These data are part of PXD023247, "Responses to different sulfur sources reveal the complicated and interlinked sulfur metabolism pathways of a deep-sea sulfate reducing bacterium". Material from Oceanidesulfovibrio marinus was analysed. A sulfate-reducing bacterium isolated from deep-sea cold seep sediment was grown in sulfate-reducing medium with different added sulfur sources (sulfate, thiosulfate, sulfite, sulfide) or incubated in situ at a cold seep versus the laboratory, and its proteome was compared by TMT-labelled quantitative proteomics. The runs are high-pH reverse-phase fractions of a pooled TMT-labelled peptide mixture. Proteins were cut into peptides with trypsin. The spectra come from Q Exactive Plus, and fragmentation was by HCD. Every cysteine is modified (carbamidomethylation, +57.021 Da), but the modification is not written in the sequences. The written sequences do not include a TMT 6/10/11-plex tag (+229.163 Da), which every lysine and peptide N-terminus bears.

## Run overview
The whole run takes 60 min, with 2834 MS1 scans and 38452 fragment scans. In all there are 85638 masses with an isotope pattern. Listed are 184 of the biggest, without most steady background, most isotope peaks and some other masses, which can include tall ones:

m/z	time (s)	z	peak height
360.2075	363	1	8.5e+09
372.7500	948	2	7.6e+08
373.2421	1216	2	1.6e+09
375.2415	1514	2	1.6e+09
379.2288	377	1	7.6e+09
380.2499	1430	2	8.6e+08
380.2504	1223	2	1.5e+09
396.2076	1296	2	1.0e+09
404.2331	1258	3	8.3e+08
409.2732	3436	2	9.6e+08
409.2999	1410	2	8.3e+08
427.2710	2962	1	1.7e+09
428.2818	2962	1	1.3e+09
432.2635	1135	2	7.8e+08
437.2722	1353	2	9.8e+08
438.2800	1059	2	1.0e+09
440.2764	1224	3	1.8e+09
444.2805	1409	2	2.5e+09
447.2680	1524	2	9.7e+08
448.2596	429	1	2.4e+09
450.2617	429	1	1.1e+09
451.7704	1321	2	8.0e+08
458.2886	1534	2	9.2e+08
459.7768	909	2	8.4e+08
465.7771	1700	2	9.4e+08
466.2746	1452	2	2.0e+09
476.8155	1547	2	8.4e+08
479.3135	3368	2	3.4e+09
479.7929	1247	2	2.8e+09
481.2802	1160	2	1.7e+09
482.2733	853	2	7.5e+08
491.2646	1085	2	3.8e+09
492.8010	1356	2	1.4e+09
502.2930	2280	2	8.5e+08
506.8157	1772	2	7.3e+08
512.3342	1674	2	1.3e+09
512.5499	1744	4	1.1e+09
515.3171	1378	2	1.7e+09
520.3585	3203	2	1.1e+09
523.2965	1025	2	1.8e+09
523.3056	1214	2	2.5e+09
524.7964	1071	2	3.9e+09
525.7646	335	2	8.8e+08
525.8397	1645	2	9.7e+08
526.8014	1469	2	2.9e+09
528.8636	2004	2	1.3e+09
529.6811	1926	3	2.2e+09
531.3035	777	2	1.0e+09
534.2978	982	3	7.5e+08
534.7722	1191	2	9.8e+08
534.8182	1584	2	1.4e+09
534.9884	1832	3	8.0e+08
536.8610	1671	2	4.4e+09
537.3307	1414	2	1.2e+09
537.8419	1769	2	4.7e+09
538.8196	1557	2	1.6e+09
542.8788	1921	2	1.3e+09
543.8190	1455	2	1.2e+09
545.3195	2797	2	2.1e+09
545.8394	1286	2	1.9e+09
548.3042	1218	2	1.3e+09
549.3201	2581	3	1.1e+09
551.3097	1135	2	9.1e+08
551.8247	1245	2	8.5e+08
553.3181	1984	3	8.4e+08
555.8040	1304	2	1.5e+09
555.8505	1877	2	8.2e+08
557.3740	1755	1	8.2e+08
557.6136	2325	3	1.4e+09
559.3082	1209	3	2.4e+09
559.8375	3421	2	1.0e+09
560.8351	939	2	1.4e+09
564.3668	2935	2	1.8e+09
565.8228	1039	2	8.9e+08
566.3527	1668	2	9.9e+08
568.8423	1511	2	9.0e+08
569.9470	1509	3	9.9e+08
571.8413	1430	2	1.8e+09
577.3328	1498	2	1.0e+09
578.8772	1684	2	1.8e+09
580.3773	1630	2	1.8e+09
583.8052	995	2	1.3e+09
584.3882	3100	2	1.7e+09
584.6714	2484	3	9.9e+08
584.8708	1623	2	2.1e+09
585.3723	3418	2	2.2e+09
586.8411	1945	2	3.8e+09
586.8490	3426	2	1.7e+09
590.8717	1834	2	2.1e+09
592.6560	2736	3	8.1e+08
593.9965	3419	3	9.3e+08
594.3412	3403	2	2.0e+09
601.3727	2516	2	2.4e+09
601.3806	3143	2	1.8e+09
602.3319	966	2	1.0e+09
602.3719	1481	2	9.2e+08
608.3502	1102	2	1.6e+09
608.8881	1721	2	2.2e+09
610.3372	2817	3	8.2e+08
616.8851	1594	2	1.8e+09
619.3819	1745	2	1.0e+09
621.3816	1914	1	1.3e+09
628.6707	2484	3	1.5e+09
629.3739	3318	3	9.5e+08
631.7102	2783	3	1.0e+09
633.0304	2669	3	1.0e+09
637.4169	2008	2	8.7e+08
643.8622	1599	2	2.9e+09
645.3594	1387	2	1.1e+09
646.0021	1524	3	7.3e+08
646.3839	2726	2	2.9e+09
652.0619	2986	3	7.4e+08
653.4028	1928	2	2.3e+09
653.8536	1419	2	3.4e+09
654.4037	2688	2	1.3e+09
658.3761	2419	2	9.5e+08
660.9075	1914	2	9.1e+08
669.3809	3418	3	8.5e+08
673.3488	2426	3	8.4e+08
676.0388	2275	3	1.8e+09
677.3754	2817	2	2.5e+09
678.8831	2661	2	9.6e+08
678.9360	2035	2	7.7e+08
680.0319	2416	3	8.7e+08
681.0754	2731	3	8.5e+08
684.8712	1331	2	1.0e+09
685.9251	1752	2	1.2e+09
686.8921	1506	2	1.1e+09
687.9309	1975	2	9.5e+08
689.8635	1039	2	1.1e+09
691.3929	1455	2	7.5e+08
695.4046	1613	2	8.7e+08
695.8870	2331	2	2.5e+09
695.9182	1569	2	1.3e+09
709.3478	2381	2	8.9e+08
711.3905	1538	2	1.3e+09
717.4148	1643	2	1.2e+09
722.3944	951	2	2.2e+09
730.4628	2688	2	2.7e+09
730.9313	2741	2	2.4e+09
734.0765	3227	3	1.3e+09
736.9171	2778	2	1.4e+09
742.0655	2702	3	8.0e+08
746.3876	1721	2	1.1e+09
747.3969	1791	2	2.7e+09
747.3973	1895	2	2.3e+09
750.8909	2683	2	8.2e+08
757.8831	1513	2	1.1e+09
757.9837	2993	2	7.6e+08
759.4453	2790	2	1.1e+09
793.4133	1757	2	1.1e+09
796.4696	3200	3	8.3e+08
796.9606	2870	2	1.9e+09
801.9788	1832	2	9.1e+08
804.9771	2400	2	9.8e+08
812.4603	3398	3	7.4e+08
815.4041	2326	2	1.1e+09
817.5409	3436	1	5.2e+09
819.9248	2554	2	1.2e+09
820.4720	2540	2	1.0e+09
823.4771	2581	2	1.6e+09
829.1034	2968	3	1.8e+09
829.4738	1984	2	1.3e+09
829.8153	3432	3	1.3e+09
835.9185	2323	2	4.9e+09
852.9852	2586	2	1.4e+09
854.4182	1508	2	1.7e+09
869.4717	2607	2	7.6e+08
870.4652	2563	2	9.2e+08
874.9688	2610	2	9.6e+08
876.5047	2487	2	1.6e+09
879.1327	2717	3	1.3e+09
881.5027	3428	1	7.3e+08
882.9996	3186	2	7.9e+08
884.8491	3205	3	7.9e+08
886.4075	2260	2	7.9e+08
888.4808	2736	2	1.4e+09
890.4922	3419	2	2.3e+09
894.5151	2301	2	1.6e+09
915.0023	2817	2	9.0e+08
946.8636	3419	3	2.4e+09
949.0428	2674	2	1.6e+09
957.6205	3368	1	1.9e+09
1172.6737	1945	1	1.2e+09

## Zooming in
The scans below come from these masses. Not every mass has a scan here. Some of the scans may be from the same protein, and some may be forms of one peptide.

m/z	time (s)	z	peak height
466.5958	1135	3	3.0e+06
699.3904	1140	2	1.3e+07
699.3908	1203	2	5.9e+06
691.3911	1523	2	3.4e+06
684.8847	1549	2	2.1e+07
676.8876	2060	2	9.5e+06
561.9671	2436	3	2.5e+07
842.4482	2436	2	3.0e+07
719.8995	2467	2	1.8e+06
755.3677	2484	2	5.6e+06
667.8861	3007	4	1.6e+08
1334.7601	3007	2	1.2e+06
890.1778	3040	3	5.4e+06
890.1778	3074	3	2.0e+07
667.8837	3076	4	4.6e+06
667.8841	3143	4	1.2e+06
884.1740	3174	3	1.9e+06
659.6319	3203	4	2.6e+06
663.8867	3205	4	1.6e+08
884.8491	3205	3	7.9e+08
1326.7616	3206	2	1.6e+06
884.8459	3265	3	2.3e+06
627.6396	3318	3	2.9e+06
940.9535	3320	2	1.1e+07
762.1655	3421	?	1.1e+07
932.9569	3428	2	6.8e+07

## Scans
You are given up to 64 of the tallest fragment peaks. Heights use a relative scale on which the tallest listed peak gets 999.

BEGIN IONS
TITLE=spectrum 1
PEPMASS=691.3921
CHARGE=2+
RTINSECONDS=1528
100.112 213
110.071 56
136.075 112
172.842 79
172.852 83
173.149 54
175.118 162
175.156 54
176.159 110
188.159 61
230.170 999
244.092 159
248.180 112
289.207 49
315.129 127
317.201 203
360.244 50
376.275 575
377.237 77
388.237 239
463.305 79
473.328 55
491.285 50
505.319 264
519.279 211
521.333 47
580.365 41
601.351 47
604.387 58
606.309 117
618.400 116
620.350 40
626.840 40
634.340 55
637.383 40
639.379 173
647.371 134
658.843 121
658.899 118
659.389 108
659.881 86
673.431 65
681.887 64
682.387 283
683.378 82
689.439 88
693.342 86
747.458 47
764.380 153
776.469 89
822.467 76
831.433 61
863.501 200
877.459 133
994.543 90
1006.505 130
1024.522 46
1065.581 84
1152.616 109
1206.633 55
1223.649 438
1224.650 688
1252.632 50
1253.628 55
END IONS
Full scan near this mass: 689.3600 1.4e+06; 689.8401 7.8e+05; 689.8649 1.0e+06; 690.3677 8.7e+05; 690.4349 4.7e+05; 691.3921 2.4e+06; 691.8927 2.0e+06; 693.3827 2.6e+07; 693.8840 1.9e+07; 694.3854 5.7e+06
Top candidate: SAMSSAIEK
Confidence: 0.99
Marked peaks:
230.170 → tag ion
289.207 → a1
317.201 → b1
360.244 → a2
376.275 → y1
388.237 → b2
491.285 → a3
505.319 → y2
519.279 → b3
606.309 → b4
618.400 → y3
682.387 → parent-H2O 2+
689.439 → y4
693.342 → b5
764.380 → b6
776.469 → y5
863.501 → y6
877.459 → b7
994.543 → y7
1006.505 → b8
1065.581 → y8

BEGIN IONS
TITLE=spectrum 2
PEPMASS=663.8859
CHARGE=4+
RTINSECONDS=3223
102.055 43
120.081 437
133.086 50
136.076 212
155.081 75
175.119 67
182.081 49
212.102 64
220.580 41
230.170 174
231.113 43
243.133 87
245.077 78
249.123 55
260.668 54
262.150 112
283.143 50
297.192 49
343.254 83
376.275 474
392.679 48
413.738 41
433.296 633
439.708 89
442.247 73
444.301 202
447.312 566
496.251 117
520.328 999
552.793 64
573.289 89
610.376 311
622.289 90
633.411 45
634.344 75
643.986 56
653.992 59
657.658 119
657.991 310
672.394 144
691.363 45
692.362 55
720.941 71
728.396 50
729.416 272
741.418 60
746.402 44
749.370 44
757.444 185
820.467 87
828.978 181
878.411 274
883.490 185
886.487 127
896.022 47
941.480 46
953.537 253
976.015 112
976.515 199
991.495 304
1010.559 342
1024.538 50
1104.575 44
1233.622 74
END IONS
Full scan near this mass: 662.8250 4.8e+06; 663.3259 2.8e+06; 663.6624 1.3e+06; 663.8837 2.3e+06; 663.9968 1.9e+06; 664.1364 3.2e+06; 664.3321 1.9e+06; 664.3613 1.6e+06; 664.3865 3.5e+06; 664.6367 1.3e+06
Top candidate: LTPMGPGISELRPVLDNLSGK
Confidence: 0.99
Marked peaks:
102.055 → immonium E
155.081 → GP internal
212.102 → GPG internal
230.170 → tag ion
243.133 → EL internal
260.668 → y3 2+
343.254 → b1
376.275 → y1
433.296 → y2
444.301 → b2
520.328 → y3
633.411 → y4
672.394 → b4
720.941 → y11 2+
729.416 → b5
741.418 → b12 2+
820.467 → y13-NH3 2+
828.978 → y13 2+
883.490 → b7
896.022 → b15 2+
953.537 → b16 2+
1010.559 → b17 2+
Probable co-eluting peptide: TM(ox)GVDELIEFYAK (3+), giving y2 447.312, y3 610.376, b4 634.344, b5 749.370, y4 757.444, b6 878.411, y5 886.487, b7 991.495, b8 1104.575, b9 1233.622

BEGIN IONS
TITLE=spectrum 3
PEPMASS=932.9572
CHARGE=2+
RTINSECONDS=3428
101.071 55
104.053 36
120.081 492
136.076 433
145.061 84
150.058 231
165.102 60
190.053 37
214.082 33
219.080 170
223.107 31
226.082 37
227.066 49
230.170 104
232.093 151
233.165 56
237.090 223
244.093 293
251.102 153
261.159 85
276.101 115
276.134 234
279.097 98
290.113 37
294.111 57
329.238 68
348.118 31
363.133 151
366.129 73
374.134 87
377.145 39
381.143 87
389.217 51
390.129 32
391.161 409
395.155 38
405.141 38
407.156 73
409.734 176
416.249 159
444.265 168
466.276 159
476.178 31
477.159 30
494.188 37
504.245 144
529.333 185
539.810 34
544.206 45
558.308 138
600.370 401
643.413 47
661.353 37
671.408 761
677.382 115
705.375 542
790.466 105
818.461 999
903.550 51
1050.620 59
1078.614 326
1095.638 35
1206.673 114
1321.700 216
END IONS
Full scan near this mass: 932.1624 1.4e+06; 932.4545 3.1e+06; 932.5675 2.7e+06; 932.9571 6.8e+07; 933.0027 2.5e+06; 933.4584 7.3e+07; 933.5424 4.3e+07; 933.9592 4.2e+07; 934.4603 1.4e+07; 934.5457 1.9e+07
Top candidate: VDNFILFQDYSGSM
Confidence: 0.99
Marked peaks:
101.071 → immonium Q
104.053 → immonium M
120.081 → immonium F
136.076 → immonium Y
145.061 → SG internal
150.058 → y1
214.082 → SGS-H2O internal
219.080 → y2-H2O
223.107 → YS-CO internal
230.170 → tag ion
232.093 → SGS internal
233.165 → FI-CO internal
237.090 → y2
244.093 → QD internal
251.102 → YS internal
261.159 → FI internal
276.101 → y3-H2O
276.134 → FQ internal
279.097 → DY internal
294.111 → y3
329.238 → b1
348.118 → DYS-H2O internal
363.133 → y4-H2O
366.129 → DYS internal
377.145 → DNF internal
381.143 → y4
389.217 → LFQ internal
391.161 → FQD internal
395.155 → YSGS internal
407.156 → QDY internal
444.265 → b2
494.188 → QDYS internal
504.245 → LFQD internal
544.206 → y5
558.308 → b3
677.382 → a4
705.375 → b4
790.466 → a5
818.461 → b5
1050.620 → a7
1078.614 → b7
1206.673 → b8
1321.700 → b9

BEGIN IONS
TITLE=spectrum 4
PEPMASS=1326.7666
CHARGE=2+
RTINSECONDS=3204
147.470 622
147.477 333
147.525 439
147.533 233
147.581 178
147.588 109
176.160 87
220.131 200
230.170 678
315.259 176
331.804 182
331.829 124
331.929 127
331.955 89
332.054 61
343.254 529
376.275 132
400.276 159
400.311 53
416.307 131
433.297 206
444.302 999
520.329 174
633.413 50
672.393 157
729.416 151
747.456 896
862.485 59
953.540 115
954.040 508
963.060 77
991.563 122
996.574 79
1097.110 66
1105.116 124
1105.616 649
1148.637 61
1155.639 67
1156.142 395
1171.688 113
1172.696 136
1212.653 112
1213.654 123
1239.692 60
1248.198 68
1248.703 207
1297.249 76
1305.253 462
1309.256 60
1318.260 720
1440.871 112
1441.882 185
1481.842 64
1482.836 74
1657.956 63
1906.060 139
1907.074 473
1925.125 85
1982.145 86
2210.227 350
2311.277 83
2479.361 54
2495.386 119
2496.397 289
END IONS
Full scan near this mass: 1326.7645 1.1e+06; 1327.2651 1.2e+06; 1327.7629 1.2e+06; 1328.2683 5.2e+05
Same neutral mass as scan 2, at another charge and at about the same time. The peaks in common include scan 2's b2, b4, b5, b16 2+, y1, y2, y3 and y4.
Top candidate: LTPMGPGISELRPVLDNLSGK
Confidence: 0.99
Marked peaks:
230.170 → tag ion
315.259 → a1
343.254 → b1
376.275 → y1
416.307 → a2
433.297 → y2
444.302 → b2
520.329 → y3
633.413 → y4
672.393 → b4
729.416 → b5
747.456 → y5
862.485 → y6
953.540 → b16 2+
954.040 → y16-NH3 2+
996.574 → b8
1105.116 → y19 2+
1155.639 → y20 2+
1171.688 → y9
1172.696 → y9 13C
1212.653 → b10
1213.654 → b10 13C
1440.871 → y11
1441.882 → y11 13C
1481.842 → b12
1482.836 → b12 13C
1906.060 → b16
1907.074 → y16-NH3

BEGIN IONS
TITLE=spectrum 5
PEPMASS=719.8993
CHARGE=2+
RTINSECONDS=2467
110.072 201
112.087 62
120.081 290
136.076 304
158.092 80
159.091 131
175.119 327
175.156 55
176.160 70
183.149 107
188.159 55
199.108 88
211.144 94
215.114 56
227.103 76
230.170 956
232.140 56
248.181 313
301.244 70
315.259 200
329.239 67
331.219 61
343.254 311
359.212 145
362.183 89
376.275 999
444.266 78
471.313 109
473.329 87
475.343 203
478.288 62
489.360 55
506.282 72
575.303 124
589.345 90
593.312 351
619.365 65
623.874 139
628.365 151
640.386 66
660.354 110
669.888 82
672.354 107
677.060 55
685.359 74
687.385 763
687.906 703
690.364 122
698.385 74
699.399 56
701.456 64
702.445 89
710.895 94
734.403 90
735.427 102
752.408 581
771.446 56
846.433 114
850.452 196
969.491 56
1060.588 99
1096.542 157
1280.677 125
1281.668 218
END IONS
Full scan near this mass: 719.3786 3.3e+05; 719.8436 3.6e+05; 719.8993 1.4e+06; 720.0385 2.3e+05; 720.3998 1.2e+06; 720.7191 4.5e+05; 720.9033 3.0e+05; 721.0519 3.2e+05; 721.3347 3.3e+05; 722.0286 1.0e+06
Top candidate: IQTDYPIFGR
Confidence: 0.99
Marked peaks:
112.087 → immonium R-NH3
120.081 → immonium F
136.076 → immonium Y
158.092 → y1-NH3
175.119 → y1
215.114 → y2-NH3
230.170 → tag ion
232.140 → y2
315.259 → a1
343.254 → b1
362.183 → y3-NH3
471.313 → b2
589.345 → y5
687.385 → b4
710.895 → parent-H2O 2+
752.408 → y6
850.452 → b5
1060.588 → b7
1096.542 → y9

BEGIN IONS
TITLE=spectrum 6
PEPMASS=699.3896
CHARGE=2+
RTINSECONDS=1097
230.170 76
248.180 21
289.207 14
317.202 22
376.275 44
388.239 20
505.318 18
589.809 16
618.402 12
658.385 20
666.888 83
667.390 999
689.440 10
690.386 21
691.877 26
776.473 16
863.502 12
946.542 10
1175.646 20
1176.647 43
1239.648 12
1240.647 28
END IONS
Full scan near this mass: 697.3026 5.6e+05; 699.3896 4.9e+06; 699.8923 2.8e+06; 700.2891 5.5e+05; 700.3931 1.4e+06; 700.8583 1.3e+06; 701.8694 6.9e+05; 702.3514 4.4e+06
Relative to scan 1, the neutral mass is about 15.99 Da heavier. The peaks in common include scan 1's b1, b2, y1, y2, y3, y4, y5 and y6.
Top candidate: SAM(ox)SSAIEK
Confidence: 0.90
Marked peaks:
230.170 → tag ion
289.207 → a1
317.202 → b1
376.275 → y1
388.239 → b2
505.318 → y2
618.402 → y3
667.390 → parent-CH4SO 2+
689.440 → y4
690.386 → parent-H2O 2+
776.473 → y5
863.502 → y6
946.542 → y7-CH4SO

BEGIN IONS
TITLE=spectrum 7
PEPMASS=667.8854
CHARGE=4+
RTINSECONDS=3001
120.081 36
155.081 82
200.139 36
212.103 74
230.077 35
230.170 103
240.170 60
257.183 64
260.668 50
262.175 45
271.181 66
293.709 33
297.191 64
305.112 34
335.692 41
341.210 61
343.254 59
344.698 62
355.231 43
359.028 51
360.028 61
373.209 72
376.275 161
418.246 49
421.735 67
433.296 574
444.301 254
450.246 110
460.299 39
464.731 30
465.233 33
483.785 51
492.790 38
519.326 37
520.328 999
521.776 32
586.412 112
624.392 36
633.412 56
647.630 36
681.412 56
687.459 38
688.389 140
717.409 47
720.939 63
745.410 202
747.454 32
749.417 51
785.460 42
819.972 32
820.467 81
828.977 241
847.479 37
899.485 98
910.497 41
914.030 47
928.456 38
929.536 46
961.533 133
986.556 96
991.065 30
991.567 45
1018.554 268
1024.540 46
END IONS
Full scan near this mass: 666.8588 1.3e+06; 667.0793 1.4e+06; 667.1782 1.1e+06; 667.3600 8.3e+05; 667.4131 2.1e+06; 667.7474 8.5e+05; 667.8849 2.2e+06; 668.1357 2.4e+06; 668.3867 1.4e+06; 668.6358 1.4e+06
Compared with scan 4, this peptide measures about 15.99 Da heavier. Shared peaks include scan 4's b1, b2, y1, y2, y3, y4 and y5. Shifted by that mass, divided by the ion's charge: scan 4's b4 to 688.389, b5 to 745.410, b16 2+ to 961.533.
Top candidate: LTPM(ox)GPGISELRPVLDNLSGK
Confidence: 0.99
Marked peaks:
155.081 → GP internal
212.103 → GPG internal
230.077 → DN internal
230.170 → tag ion
260.668 → y3 2+
343.254 → b1
376.275 → y1
433.296 → y2
444.301 → b2
520.328 → y3
624.392 → b4-CH4SO
633.412 → y4
681.412 → b5-CH4SO
688.389 → b4
720.939 → y11 2+
745.410 → b5
747.454 → y5
749.417 → b12 2+
785.460 → y12 2+
819.972 → y13-H2O 2+
820.467 → y13-NH3 2+
828.977 → y13 2+
847.479 → b14 2+
899.485 → b7
914.030 → y15 2+
961.533 → b16 2+
991.065 → y17 2+
991.567 → y17 2+ 13C
1018.554 → b17 2+

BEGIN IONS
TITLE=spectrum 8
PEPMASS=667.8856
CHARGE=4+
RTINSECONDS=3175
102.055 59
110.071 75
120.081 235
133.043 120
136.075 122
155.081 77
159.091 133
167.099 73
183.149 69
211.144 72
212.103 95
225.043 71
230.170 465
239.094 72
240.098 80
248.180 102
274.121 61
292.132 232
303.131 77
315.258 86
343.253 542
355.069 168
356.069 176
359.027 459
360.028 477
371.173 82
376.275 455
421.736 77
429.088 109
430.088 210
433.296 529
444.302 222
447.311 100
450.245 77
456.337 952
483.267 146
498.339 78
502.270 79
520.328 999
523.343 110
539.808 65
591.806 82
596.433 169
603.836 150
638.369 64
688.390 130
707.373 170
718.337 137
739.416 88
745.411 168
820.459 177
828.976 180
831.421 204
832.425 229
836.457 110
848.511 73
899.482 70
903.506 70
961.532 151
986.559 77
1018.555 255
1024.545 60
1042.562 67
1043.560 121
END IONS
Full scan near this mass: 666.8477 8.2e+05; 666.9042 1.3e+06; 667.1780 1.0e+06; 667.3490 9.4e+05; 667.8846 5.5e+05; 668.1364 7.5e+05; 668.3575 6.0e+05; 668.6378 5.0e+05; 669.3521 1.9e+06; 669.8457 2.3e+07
The same precursor as scan 7, but 3 min later. The peaks in common include that scan's b5, b7, b16 2+, b17 2+, y1, y2, y3 and y13 2+.
Top candidate: LTPM(ox)GPGISELRPVLDNLSGK
Confidence: 0.99
Marked peaks:
102.055 → immonium E
212.103 → GPG internal
230.170 → tag ion
315.258 → a1
343.253 → b1
376.275 → y1
433.296 → y2
444.302 → b2
520.328 → y3
523.343 → b3-H2O
688.390 → b4
745.411 → b5
820.459 → y13-NH3 2+
828.976 → y13 2+
899.482 → b7
961.532 → b16 2+
1018.555 → b17 2+

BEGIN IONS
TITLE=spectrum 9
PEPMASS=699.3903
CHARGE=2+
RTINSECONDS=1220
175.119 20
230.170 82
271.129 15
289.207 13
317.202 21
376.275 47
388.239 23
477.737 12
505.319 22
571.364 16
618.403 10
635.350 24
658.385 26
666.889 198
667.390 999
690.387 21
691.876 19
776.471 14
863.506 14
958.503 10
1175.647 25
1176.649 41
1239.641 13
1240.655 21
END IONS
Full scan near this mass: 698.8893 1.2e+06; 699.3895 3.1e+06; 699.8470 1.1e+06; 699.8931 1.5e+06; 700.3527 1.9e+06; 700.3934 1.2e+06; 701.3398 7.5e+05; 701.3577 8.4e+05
The same precursor as scan 6, but 2 min later. Shared peaks include scan 6's b1, b2, y1, y2, y3, y5 and y6.
Top candidate: SAM(ox)SSAIEK
Confidence: 0.90
Marked peaks:
230.170 → tag ion
289.207 → a1
317.202 → b1
376.275 → y1
388.239 → b2
505.319 → y2
618.403 → y3
667.390 → parent-CH4SO 2+
690.387 → parent-H2O 2+
776.471 → y5
863.506 → y6
958.503 → b8-CH4SO

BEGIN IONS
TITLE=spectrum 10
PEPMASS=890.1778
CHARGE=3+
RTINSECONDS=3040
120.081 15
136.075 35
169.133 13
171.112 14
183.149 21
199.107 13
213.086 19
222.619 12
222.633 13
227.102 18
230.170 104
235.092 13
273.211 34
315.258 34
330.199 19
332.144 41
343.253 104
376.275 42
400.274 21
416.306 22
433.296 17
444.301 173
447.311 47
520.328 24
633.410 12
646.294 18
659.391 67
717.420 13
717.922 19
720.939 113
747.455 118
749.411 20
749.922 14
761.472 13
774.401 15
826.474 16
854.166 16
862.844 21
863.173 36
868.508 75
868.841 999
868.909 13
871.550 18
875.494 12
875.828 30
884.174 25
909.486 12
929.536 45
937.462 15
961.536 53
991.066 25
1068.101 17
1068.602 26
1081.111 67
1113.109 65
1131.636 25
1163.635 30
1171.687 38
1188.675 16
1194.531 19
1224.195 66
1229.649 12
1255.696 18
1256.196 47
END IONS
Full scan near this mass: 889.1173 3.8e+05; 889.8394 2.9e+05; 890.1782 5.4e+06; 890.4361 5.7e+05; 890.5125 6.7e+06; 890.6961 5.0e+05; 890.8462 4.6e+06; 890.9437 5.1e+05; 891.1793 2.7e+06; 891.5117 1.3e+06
Same neutral mass as scan 7, in a different charge state. Recurring here: scan 7's b16 2+, y1, y2, y3, y4, y5, y11 2+ and y17 2+.
Top candidate: LTPM(ox)GPGISELRPVLDNLSGK
Confidence: 0.99
Marked peaks:
230.170 → tag ion
315.258 → a1
343.253 → b1
376.275 → y1
416.306 → a2
433.296 → y2
444.301 → b2
520.328 → y3
633.410 → y4
720.939 → y11 2+
747.455 → y5
749.411 → b12 2+
868.841 → parent-CH4SO 3+
884.174 → parent-H2O 3+
961.536 → b16 2+
991.066 → y17 2+
1081.111 → y19-CH4SO 2+
1113.109 → y19 2+
1131.636 → y20-CH4SO 2+
1163.635 → y20 2+
1171.687 → y9

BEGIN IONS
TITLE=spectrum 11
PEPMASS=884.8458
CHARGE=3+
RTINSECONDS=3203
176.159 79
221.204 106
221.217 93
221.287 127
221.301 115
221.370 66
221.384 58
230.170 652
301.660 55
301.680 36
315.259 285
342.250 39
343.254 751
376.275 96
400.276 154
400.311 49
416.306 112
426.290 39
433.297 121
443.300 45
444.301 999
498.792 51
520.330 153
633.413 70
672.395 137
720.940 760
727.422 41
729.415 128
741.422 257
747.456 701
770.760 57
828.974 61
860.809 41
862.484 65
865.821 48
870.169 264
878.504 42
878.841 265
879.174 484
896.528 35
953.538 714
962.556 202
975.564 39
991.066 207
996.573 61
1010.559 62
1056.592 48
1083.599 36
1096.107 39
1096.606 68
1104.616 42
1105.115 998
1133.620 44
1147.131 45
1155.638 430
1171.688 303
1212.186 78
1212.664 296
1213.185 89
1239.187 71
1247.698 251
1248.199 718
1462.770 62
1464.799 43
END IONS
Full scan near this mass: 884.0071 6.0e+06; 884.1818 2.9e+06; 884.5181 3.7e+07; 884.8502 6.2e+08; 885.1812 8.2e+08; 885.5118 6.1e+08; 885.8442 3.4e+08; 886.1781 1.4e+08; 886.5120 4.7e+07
The same neutral mass as scan 2, at another charge and at about the same time. Shared peaks include scan 2's b16 2+, b17 2+, y1, y2, y3, y4, y11 2+ and y13 2+.
Top candidate: LTPMGPGISELRPVLDNLSGK
Confidence: 0.99
Marked peaks:
230.170 → tag ion
315.259 → a1
343.254 → b1
376.275 → y1
416.306 → a2
426.290 → b2-H2O
433.297 → y2
444.301 → b2
520.330 → y3
633.413 → y4
672.395 → b4
720.940 → y11 2+
729.415 → b5
741.422 → b12 2+
747.456 → y5
770.760 → y20 3+
828.974 → y13 2+
862.484 → y6
878.841 → parent-H2O 3+
879.174 → parent-NH3 3+
953.538 → b16 2+
962.556 → y16 2+
975.564 → y7
991.066 → y17 2+
996.573 → b8
1010.559 → b17 2+
1056.592 → y18 2+
1083.599 → b9
1096.107 → y19-H2O 2+
1096.606 → y19-NH3 2+
1105.115 → y19 2+
1147.131 → y20-NH3 2+
1155.638 → y20 2+
1171.688 → y9
1464.799 → b12-NH3

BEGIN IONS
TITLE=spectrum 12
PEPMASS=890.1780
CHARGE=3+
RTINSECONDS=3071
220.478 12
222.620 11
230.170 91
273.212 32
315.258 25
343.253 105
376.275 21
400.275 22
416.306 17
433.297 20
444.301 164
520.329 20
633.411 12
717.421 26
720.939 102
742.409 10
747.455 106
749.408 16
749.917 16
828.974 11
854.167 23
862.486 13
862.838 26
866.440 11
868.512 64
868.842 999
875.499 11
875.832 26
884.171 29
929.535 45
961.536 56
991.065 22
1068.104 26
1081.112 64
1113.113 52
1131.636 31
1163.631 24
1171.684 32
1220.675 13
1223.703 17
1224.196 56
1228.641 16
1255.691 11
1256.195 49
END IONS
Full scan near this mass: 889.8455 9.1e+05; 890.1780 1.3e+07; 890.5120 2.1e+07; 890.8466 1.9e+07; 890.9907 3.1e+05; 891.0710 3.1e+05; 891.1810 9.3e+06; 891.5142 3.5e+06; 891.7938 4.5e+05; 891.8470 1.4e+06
The same neutral mass as scan 7, at another charge. Recurring here: that scan's y1, y2, y3, y4, y5, y11 2+, y13 2+ and y17 2+.
Top candidate: LTPM(ox)GPGISELRPVLDNLSGK
Confidence: 0.99
Marked peaks:
230.170 → tag ion
315.258 → a1
343.253 → b1
376.275 → y1
416.306 → a2
433.297 → y2
444.301 → b2
520.329 → y3
633.411 → y4
720.939 → y11 2+
742.409 → y19 3+
747.455 → y5
828.974 → y13 2+
862.486 → y6
868.842 → parent-CH4SO 3+
884.171 → parent-H2O 3+
961.536 → b16 2+
991.065 → y17 2+
1081.112 → y19-CH4SO 2+
1113.113 → y19 2+
1131.636 → y20-CH4SO 2+
1163.631 → y20 2+
1171.684 → y9
1228.641 → b10

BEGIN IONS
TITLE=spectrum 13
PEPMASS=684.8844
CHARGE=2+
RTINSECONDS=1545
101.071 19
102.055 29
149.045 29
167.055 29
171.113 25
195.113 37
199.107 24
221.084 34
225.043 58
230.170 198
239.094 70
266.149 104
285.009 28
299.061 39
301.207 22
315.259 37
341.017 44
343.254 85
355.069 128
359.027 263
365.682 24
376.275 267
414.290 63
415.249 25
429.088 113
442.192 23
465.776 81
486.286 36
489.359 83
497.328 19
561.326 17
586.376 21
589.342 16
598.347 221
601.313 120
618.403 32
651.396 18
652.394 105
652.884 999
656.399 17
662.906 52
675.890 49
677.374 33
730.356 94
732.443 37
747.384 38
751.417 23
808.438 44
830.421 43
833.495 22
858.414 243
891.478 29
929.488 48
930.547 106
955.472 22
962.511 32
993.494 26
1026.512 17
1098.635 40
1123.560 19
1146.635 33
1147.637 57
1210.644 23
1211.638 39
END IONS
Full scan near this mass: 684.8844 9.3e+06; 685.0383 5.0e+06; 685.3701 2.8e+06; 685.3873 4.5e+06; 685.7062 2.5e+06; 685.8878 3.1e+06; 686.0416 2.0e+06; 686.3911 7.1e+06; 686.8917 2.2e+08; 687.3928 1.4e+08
Top candidate: LAM(ox)GPYDK
Confidence: 0.75
Close rivals: anything else, 0.25
Marked peaks:
230.170 → tag ion
315.259 → a1
343.254 → b1
376.275 → y1
414.290 → b2
497.328 → b3-CH4SO
561.326 → b3
652.884 → parent-CH4SO 2+
751.417 → y4
808.438 → y5
891.478 → y6-CH4SO
929.488 → b7-CH4SO
955.472 → y6
962.511 → y7-CH4SO
993.494 → b7
1026.512 → y7

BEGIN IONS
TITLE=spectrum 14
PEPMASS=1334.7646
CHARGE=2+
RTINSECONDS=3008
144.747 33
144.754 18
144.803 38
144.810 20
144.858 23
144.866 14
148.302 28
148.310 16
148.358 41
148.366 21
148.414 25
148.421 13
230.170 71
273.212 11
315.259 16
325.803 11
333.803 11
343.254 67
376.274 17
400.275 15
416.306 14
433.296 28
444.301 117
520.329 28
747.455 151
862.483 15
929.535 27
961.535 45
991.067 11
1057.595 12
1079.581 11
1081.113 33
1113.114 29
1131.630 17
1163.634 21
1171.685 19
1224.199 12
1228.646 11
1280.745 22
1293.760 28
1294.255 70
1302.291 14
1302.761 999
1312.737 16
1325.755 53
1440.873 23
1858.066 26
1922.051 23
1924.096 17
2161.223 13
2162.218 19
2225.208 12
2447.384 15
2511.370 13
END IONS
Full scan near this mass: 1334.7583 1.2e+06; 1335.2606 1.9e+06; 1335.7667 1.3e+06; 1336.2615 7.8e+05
The same neutral mass as scan 8, in a different charge state, but 3 min earlier. Shared peaks include that scan's b1, b2, b16 2+, y1, y2 and y3.
Top candidate: LTPM(ox)GPGISELRPVLDNLSGK
Confidence: 0.99
Marked peaks:
230.170 → tag ion
315.259 → a1
343.254 → b1
376.274 → y1
416.306 → a2
433.296 → y2
444.301 → b2
520.329 → y3
747.455 → y5
862.483 → y6
961.535 → b16 2+
991.067 → y17 2+
1081.113 → y19-CH4SO 2+
1113.114 → y19 2+
1131.630 → y20-CH4SO 2+
1163.634 → y20 2+
1171.685 → y9
1228.646 → b10
1302.761 → parent-CH4SO 2+
1325.755 → parent-H2O 2+
1440.873 → y11
1858.066 → b16-CH4SO
1922.051 → b16
1924.096 → y16
2161.223 → y19-CH4SO
2162.218 → y19-CH4SO 13C
2225.208 → y19

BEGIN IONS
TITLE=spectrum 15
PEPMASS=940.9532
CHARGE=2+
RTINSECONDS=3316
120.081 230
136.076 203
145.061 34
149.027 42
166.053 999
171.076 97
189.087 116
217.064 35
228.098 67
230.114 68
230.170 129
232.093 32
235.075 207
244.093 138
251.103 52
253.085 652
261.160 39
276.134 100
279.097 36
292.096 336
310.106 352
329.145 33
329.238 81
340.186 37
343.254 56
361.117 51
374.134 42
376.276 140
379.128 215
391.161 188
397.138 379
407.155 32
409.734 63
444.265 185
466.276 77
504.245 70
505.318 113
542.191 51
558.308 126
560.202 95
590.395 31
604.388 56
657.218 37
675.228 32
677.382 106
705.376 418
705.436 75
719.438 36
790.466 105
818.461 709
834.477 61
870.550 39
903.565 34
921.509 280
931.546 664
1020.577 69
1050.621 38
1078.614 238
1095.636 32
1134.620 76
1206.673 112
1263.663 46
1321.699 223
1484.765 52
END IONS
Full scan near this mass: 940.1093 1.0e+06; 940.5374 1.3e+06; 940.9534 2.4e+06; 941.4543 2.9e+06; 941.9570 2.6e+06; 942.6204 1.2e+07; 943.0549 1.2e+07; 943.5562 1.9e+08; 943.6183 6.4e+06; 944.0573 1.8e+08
Against scan 3, the neutral mass is about 15.99 Da heavier. The peaks in common include scan 3's b1, b2, b3, b4, b5, b7, b8 and b9. Moved by the same mass: scan 3's y1 to 166.053, y2 to 253.085, y3 to 310.106, y4 to 397.138, y5 to 560.202.
Top candidate: VDNFILFQDYSGSM(ox)
Confidence: 0.99
Marked peaks:
120.081 → immonium F
136.076 → immonium Y
145.061 → SG internal
166.053 → y1
189.087 → y2-CH4SO
230.170 → tag ion
232.093 → SGS internal
235.075 → y2-H2O
244.093 → QD internal
251.103 → YS internal
253.085 → y2
261.160 → FI internal
276.134 → FQ internal
279.097 → DY internal
292.096 → y3-H2O
310.106 → y3
329.238 → b1
379.128 → y4-H2O
391.161 → FQD internal
397.138 → y4
407.155 → QDY internal
444.265 → b2
504.245 → LFQD internal
542.191 → y5-H2O
558.308 → b3
560.202 → y5
657.218 → y6-H2O
675.228 → y6
677.382 → a4
705.376 → b4
790.466 → a5
818.461 → b5
931.546 → b6
1050.621 → a7
1078.614 → b7
1206.673 → b8
1321.699 → b9
1484.765 → b10

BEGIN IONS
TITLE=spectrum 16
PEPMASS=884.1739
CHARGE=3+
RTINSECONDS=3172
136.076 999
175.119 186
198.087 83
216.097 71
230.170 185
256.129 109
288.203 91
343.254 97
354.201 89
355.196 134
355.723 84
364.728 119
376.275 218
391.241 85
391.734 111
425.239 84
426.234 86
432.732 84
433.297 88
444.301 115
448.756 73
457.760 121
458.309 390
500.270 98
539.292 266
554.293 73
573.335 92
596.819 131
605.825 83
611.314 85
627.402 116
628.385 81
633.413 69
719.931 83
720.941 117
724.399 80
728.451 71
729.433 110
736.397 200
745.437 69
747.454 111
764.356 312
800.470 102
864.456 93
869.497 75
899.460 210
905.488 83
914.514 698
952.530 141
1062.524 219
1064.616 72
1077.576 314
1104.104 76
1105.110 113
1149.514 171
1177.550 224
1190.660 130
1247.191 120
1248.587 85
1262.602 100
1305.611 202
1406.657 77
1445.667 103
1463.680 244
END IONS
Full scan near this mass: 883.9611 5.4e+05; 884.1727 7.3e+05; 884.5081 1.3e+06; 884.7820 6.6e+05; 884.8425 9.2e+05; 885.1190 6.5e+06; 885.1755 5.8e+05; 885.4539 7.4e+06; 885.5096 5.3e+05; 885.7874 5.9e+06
Top candidate: LTPM(ox)GPGIS(-h2o)ELRPVLDNLSGK
Confidence: 0.20
Close rivals: LTPM(ox)GPGISE(-h2o)LRPVLDNLSGK, 0.10; anything else, 0.70
The peaks do not settle the modification site.
Marked peaks for the leading candidate:
230.170 → tag ion
343.254 → b1
376.275 → y1
433.297 → y2
444.301 → b2
633.413 → y4
720.941 → y11 2+
747.454 → y5
952.530 → b16 2+
1104.104 → y19 2+

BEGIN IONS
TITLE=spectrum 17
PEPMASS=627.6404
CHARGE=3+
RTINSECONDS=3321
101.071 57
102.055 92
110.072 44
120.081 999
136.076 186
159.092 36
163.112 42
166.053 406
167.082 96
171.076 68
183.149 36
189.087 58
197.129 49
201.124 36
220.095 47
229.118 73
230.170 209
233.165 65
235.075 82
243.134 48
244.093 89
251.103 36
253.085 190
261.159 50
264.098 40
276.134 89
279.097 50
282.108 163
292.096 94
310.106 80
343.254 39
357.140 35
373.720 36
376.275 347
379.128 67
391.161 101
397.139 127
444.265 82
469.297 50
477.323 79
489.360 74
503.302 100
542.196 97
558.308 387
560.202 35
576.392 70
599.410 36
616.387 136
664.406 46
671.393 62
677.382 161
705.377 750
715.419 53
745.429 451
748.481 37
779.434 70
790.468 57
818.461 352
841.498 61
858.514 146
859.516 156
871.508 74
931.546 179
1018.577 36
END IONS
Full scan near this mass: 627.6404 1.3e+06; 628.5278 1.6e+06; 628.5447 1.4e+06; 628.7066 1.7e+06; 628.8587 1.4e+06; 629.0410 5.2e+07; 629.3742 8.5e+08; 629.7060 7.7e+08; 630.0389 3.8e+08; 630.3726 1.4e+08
Same neutral mass as scan 15, in a different charge state and at about the same time. Recurring here: that scan's b4, b5, b6, y1, y2, y3, y4 and y5.
Top candidate: VDNFILFQDYSGSM(ox)
Confidence: 0.90
Marked peaks:
101.071 → immonium Q
102.055 → y1-CH4SO
120.081 → immonium F
136.076 → immonium Y
166.053 → y1
189.087 → y2-CH4SO
230.170 → tag ion
233.165 → FI-CO internal
235.075 → y2-H2O
244.093 → QD internal
251.103 → YS internal
253.085 → y2
261.159 → FI internal
276.134 → FQ internal
279.097 → DY internal
292.096 → y3-H2O
310.106 → y3
379.128 → y4-H2O
391.161 → FQD internal
397.139 → y4
444.265 → b2
542.196 → y5-H2O
558.308 → b3
560.202 → y5
677.382 → a4
705.377 → b4
790.468 → a5
818.461 → b5
931.546 → b6

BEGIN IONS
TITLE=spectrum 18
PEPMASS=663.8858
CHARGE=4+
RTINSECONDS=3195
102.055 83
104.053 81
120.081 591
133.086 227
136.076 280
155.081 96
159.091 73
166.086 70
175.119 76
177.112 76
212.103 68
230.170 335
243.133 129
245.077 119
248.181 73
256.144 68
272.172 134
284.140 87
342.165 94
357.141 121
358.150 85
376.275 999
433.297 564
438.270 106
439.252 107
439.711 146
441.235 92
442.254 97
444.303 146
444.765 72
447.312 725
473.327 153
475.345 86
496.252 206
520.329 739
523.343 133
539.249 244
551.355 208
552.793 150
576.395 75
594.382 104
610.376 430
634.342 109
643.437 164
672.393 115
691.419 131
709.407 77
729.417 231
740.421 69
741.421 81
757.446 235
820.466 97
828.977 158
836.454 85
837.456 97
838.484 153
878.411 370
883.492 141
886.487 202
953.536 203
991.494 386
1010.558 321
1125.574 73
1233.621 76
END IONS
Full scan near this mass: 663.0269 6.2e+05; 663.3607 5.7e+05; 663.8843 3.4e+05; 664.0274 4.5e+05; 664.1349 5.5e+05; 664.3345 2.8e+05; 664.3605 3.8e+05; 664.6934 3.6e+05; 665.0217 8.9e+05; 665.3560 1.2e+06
Same precursor as scan 2 and at about the same time. The peaks in common include scan 2's b7, b12 2+, b16 2+, b17 2+, y1, y2, y3 and y13 2+.
Top candidate: LTPMGPGISELRPVLDNLSGK
Confidence: 0.99
Marked peaks:
102.055 → immonium E
104.053 → immonium M
212.103 → GPG internal
230.170 → tag ion
376.275 → y1
433.297 → y2
444.303 → b2
520.329 → y3
523.343 → b3-H2O
672.393 → b4
729.417 → b5
741.421 → b12 2+
820.466 → y13-NH3 2+
828.977 → y13 2+
883.492 → b7
953.536 → b16 2+
1010.558 → b17 2+

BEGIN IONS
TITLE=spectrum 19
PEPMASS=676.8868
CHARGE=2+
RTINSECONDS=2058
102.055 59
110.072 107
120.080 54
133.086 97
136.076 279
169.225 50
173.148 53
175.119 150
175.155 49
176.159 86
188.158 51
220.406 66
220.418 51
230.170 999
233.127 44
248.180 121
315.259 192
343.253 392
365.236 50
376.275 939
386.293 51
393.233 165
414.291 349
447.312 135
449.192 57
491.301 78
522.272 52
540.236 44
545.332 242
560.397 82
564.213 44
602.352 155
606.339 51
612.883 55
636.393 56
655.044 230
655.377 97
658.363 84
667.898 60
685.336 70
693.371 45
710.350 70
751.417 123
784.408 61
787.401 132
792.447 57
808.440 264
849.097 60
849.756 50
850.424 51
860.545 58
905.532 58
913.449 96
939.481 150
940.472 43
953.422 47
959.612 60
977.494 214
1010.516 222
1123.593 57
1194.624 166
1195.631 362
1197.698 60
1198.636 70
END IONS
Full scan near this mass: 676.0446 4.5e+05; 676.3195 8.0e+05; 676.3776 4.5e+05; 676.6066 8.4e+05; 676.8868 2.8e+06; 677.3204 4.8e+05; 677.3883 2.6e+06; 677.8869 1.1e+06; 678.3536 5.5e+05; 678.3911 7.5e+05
Top candidate: LAMGPYDK
Confidence: 0.99
Marked peaks:
136.076 → immonium Y
230.170 → tag ion
315.259 → a1
343.253 → b1
376.275 → y1
386.293 → a2
414.291 → b2
491.301 → y2
545.332 → b3
602.352 → b4
751.417 → y4
808.440 → y5
939.481 → y6
977.494 → b7
1010.516 → y7

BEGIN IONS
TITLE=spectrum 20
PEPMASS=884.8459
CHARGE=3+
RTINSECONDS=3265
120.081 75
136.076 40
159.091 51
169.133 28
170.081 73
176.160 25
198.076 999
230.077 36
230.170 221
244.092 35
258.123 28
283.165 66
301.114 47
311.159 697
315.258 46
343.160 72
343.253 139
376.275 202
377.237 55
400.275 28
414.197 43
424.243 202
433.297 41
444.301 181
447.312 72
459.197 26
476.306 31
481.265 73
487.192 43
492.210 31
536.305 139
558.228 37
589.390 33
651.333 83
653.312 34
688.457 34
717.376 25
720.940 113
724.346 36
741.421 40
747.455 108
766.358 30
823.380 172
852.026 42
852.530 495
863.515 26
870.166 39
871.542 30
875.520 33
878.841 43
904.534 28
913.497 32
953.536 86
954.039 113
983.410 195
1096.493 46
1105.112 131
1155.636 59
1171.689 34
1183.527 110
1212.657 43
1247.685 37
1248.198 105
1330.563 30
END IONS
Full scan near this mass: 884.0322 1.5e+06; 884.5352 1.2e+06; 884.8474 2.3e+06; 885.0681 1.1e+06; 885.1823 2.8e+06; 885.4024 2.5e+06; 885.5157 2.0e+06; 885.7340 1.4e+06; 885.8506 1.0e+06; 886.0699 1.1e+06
Same precursor as scan 11. The peaks in common include scan 11's b16 2+, y1, y2, y5, y9, y11 2+, y19 2+ and y20 2+.
Top candidate: LTPMGPGISELRPVLDNLSGK
Confidence: 0.90
Marked peaks:
230.170 → tag ion
315.258 → a1
343.160 → LDN internal
343.253 → b1
376.275 → y1
433.297 → y2
444.301 → b2
720.940 → y11 2+
741.421 → b12 2+
747.455 → y5
878.841 → parent-H2O 3+
953.536 → b16 2+
954.039 → y16-NH3 2+
1105.112 → y19 2+
1155.636 → y20 2+
1171.689 → y9
1212.657 → b10
Probable co-eluting peptide: FVLVTDLGM(ox)VAK (2+), giving y2 447.312, b2 476.306, b3 589.390, b4 688.457, y6 863.515, b6 904.534

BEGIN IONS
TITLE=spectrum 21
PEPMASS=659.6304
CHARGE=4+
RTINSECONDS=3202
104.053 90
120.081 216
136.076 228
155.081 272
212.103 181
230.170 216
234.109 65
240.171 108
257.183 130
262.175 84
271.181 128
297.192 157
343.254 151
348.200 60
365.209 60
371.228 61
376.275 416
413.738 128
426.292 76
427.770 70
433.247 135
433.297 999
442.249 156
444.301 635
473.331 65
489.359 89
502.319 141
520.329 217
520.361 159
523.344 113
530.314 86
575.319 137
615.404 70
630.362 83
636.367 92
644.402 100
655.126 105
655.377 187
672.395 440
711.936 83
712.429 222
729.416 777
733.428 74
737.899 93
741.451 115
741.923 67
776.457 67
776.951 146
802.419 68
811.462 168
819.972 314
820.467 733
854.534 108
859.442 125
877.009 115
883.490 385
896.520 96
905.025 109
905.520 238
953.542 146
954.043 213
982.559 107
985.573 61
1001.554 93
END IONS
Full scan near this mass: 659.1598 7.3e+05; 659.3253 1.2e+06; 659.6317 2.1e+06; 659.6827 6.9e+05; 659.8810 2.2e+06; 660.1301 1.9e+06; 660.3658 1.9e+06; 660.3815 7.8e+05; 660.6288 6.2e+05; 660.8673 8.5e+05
Against scan 18, the neutral mass is about 17.02 Da lighter. Shared peaks include scan 18's b2, b4, b5, b7, b16 2+, y1, y2 and y3. Shifted by that mass, divided by the ion's charge: that scan's y13 2+ to 820.467.
Top candidate: LTPMGPGISELRPVLDN(-nh3)LSGK
Confidence: 0.70
Close rivals: anything else, 0.30
Marked peaks:
104.053 → immonium M
155.081 → GP internal
212.103 → GPG internal
230.170 → tag ion
343.254 → b1
376.275 → y1
426.292 → b2-H2O
433.297 → y2
444.301 → b2
502.319 → y3-H2O
520.329 → y3
523.344 → b3-H2O
615.404 → y4-H2O
636.367 → y16 3+
644.402 → a4
655.126 → parent-H2O 4+
655.377 → y17 3+
672.395 → b4
712.429 → y11 2+
729.416 → b5
776.951 → y12 2+
811.462 → y13-H2O 2+
820.467 → y13 2+
877.009 → y14 2+
883.490 → b7
896.520 → y15-H2O 2+
905.520 → y15 2+
953.542 → b16 2+
954.043 → y16 2+
982.559 → y17 2+

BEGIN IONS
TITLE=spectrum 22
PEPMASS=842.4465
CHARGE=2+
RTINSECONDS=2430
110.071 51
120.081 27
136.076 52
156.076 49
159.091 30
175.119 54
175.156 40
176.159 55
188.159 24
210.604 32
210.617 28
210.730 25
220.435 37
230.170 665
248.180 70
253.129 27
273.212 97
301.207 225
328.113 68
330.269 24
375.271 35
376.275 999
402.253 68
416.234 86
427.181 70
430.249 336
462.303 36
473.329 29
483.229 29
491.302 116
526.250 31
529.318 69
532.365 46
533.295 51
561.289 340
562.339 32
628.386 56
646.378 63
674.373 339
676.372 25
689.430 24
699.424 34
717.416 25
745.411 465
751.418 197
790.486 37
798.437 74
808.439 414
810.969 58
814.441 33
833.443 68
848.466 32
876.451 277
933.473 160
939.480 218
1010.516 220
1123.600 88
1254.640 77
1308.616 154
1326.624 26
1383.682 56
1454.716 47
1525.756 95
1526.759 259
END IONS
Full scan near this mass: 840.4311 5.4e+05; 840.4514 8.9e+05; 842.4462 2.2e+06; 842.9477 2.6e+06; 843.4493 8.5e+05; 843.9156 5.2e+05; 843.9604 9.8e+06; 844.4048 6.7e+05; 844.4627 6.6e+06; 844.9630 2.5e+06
Relative to scan 19, this peptide measures about 331.12 Da heavier. Shared peaks include that scan's y1, y2, y4, y5, y6 and y7. Shifted by that mass: scan 19's b1 to 674.373 (b4 here), b2 to 745.411 (b5 here), b3 to 876.451 (b6 here), b4 to 933.473 (b7 here), b7 to 1308.616 (b10 here).
Top candidate: AEMLAMGPYDK
Confidence: 0.99
Marked peaks:
136.076 → immonium Y
230.170 → tag ion
273.212 → a1
301.207 → b1
376.275 → y1
402.253 → a2
430.249 → b2
491.302 → y2
533.295 → a3
561.289 → b3
646.378 → a4
674.373 → b4
717.416 → a5
745.411 → b5
751.418 → y4
808.439 → y5
833.443 → parent-H2O 2+
876.451 → b6
933.473 → b7
939.480 → y6
1010.516 → y7
1123.600 → y8
1254.640 → y9
1308.616 → b10
1383.682 → y10

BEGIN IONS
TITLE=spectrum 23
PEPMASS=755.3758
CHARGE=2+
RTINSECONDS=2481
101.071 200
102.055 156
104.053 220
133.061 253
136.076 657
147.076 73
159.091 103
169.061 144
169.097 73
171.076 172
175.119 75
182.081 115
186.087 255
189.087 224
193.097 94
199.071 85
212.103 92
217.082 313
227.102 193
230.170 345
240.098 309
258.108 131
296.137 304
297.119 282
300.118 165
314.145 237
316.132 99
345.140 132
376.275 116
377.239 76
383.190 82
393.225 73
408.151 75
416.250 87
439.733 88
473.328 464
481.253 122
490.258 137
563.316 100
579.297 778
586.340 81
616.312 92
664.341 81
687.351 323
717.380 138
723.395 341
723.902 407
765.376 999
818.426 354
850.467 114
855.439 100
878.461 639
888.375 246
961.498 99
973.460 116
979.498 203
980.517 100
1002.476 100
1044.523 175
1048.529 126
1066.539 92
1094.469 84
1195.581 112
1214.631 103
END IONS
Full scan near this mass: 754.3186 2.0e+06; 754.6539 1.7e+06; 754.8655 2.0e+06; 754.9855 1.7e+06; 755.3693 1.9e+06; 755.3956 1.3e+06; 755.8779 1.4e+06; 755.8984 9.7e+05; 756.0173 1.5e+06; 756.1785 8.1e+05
Top candidate: INEMTPELGYN
Confidence: 0.70
Close rivals: anything else, 0.30
Marked peaks:
102.055 → immonium E
104.053 → immonium M
133.061 → y1
136.076 → immonium Y
230.170 → tag ion
586.340 → b3
717.380 → b4
818.426 → b5
1044.523 → b7
1214.631 → b9

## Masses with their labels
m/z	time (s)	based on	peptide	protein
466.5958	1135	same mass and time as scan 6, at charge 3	SAM(ox)SSAIEK	OmpA-like domain-containing protein (A0A6P1ZG84)
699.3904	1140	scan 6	SAM(ox)SSAIEK	OmpA-like domain-containing protein (A0A6P1ZG84)
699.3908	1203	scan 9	SAM(ox)SSAIEK	OmpA-like domain-containing protein (A0A6P1ZG84)
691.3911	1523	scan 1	SAMSSAIEK	OmpA-like domain-containing protein (A0A6P1ZG84)
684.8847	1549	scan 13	LAM(ox)GPYDK (uncertain)	OmpA-like domain-containing protein (A0A6P1ZG84), if the peptide is right
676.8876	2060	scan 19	LAMGPYDK	OmpA-like domain-containing protein (A0A6P1ZG84)
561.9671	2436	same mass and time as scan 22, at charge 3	AEMLAMGPYDK	OmpA-like domain-containing protein (A0A6P1ZG84)
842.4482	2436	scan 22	AEMLAMGPYDK	OmpA-like domain-containing protein (A0A6P1ZG84)
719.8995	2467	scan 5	IQTDYPIFGR	OmpA-like domain-containing protein (A0A6P1ZG84)
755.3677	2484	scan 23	INEMTPELGYN (uncertain)	OmpA-like domain-containing protein (A0A6P1ZG84), if the peptide is right
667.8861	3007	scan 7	LTPM(ox)GPGISELRPVLDNLSGK	OmpA-like domain-containing protein (A0A6P1ZG84)
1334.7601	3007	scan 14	LTPM(ox)GPGISELRPVLDNLSGK	OmpA-like domain-containing protein (A0A6P1ZG84)
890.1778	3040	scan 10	LTPM(ox)GPGISELRPVLDNLSGK	OmpA-like domain-containing protein (A0A6P1ZG84)
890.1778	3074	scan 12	LTPM(ox)GPGISELRPVLDNLSGK	OmpA-like domain-containing protein (A0A6P1ZG84)
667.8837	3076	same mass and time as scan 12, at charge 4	LTPM(ox)GPGISELRPVLDNLSGK	OmpA-like domain-containing protein (A0A6P1ZG84)
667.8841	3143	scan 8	LTPM(ox)GPGISELRPVLDNLSGK	OmpA-like domain-containing protein (A0A6P1ZG84)
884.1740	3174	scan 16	LTPM(ox)GPGIS(-h2o)ELRPVLDNLSGK (only a guess)	OmpA-like domain-containing protein (A0A6P1ZG84), if the peptide is right
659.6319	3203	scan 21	LTPMGPGISELRPVLDN(-nh3)LSGK (uncertain)	OmpA-like domain-containing protein (A0A6P1ZG84), if the peptide is right
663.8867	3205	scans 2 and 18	LTPMGPGISELRPVLDNLSGK	OmpA-like domain-containing protein (A0A6P1ZG84)
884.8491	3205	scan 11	LTPMGPGISELRPVLDNLSGK	OmpA-like domain-containing protein (A0A6P1ZG84)
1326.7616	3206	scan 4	LTPMGPGISELRPVLDNLSGK	OmpA-like domain-containing protein (A0A6P1ZG84)
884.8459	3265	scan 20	LTPMGPGISELRPVLDNLSGK	OmpA-like domain-containing protein (A0A6P1ZG84)
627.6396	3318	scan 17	VDNFILFQDYSGSM(ox)	OmpA-like domain-containing protein (A0A6P1ZG84)
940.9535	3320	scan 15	VDNFILFQDYSGSM(ox)	OmpA-like domain-containing protein (A0A6P1ZG84)
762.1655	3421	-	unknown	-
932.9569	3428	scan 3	VDNFILFQDYSGSM	OmpA-like domain-containing protein (A0A6P1ZG84)

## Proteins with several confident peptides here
- Scans 1, 2, 3, 4, 5, 6, 7, 8, 9, 10, 11, 12, 14, 15, 17, 18, 19, 20 and 22: 6 peptides of OmpA-like domain-containing protein (DQK91_12675, A0A6P1ZG84). These scans cover residues 33-46 and 88-138 of its 340 residues. Scans 13, 16, 21 and 23 may belong here too.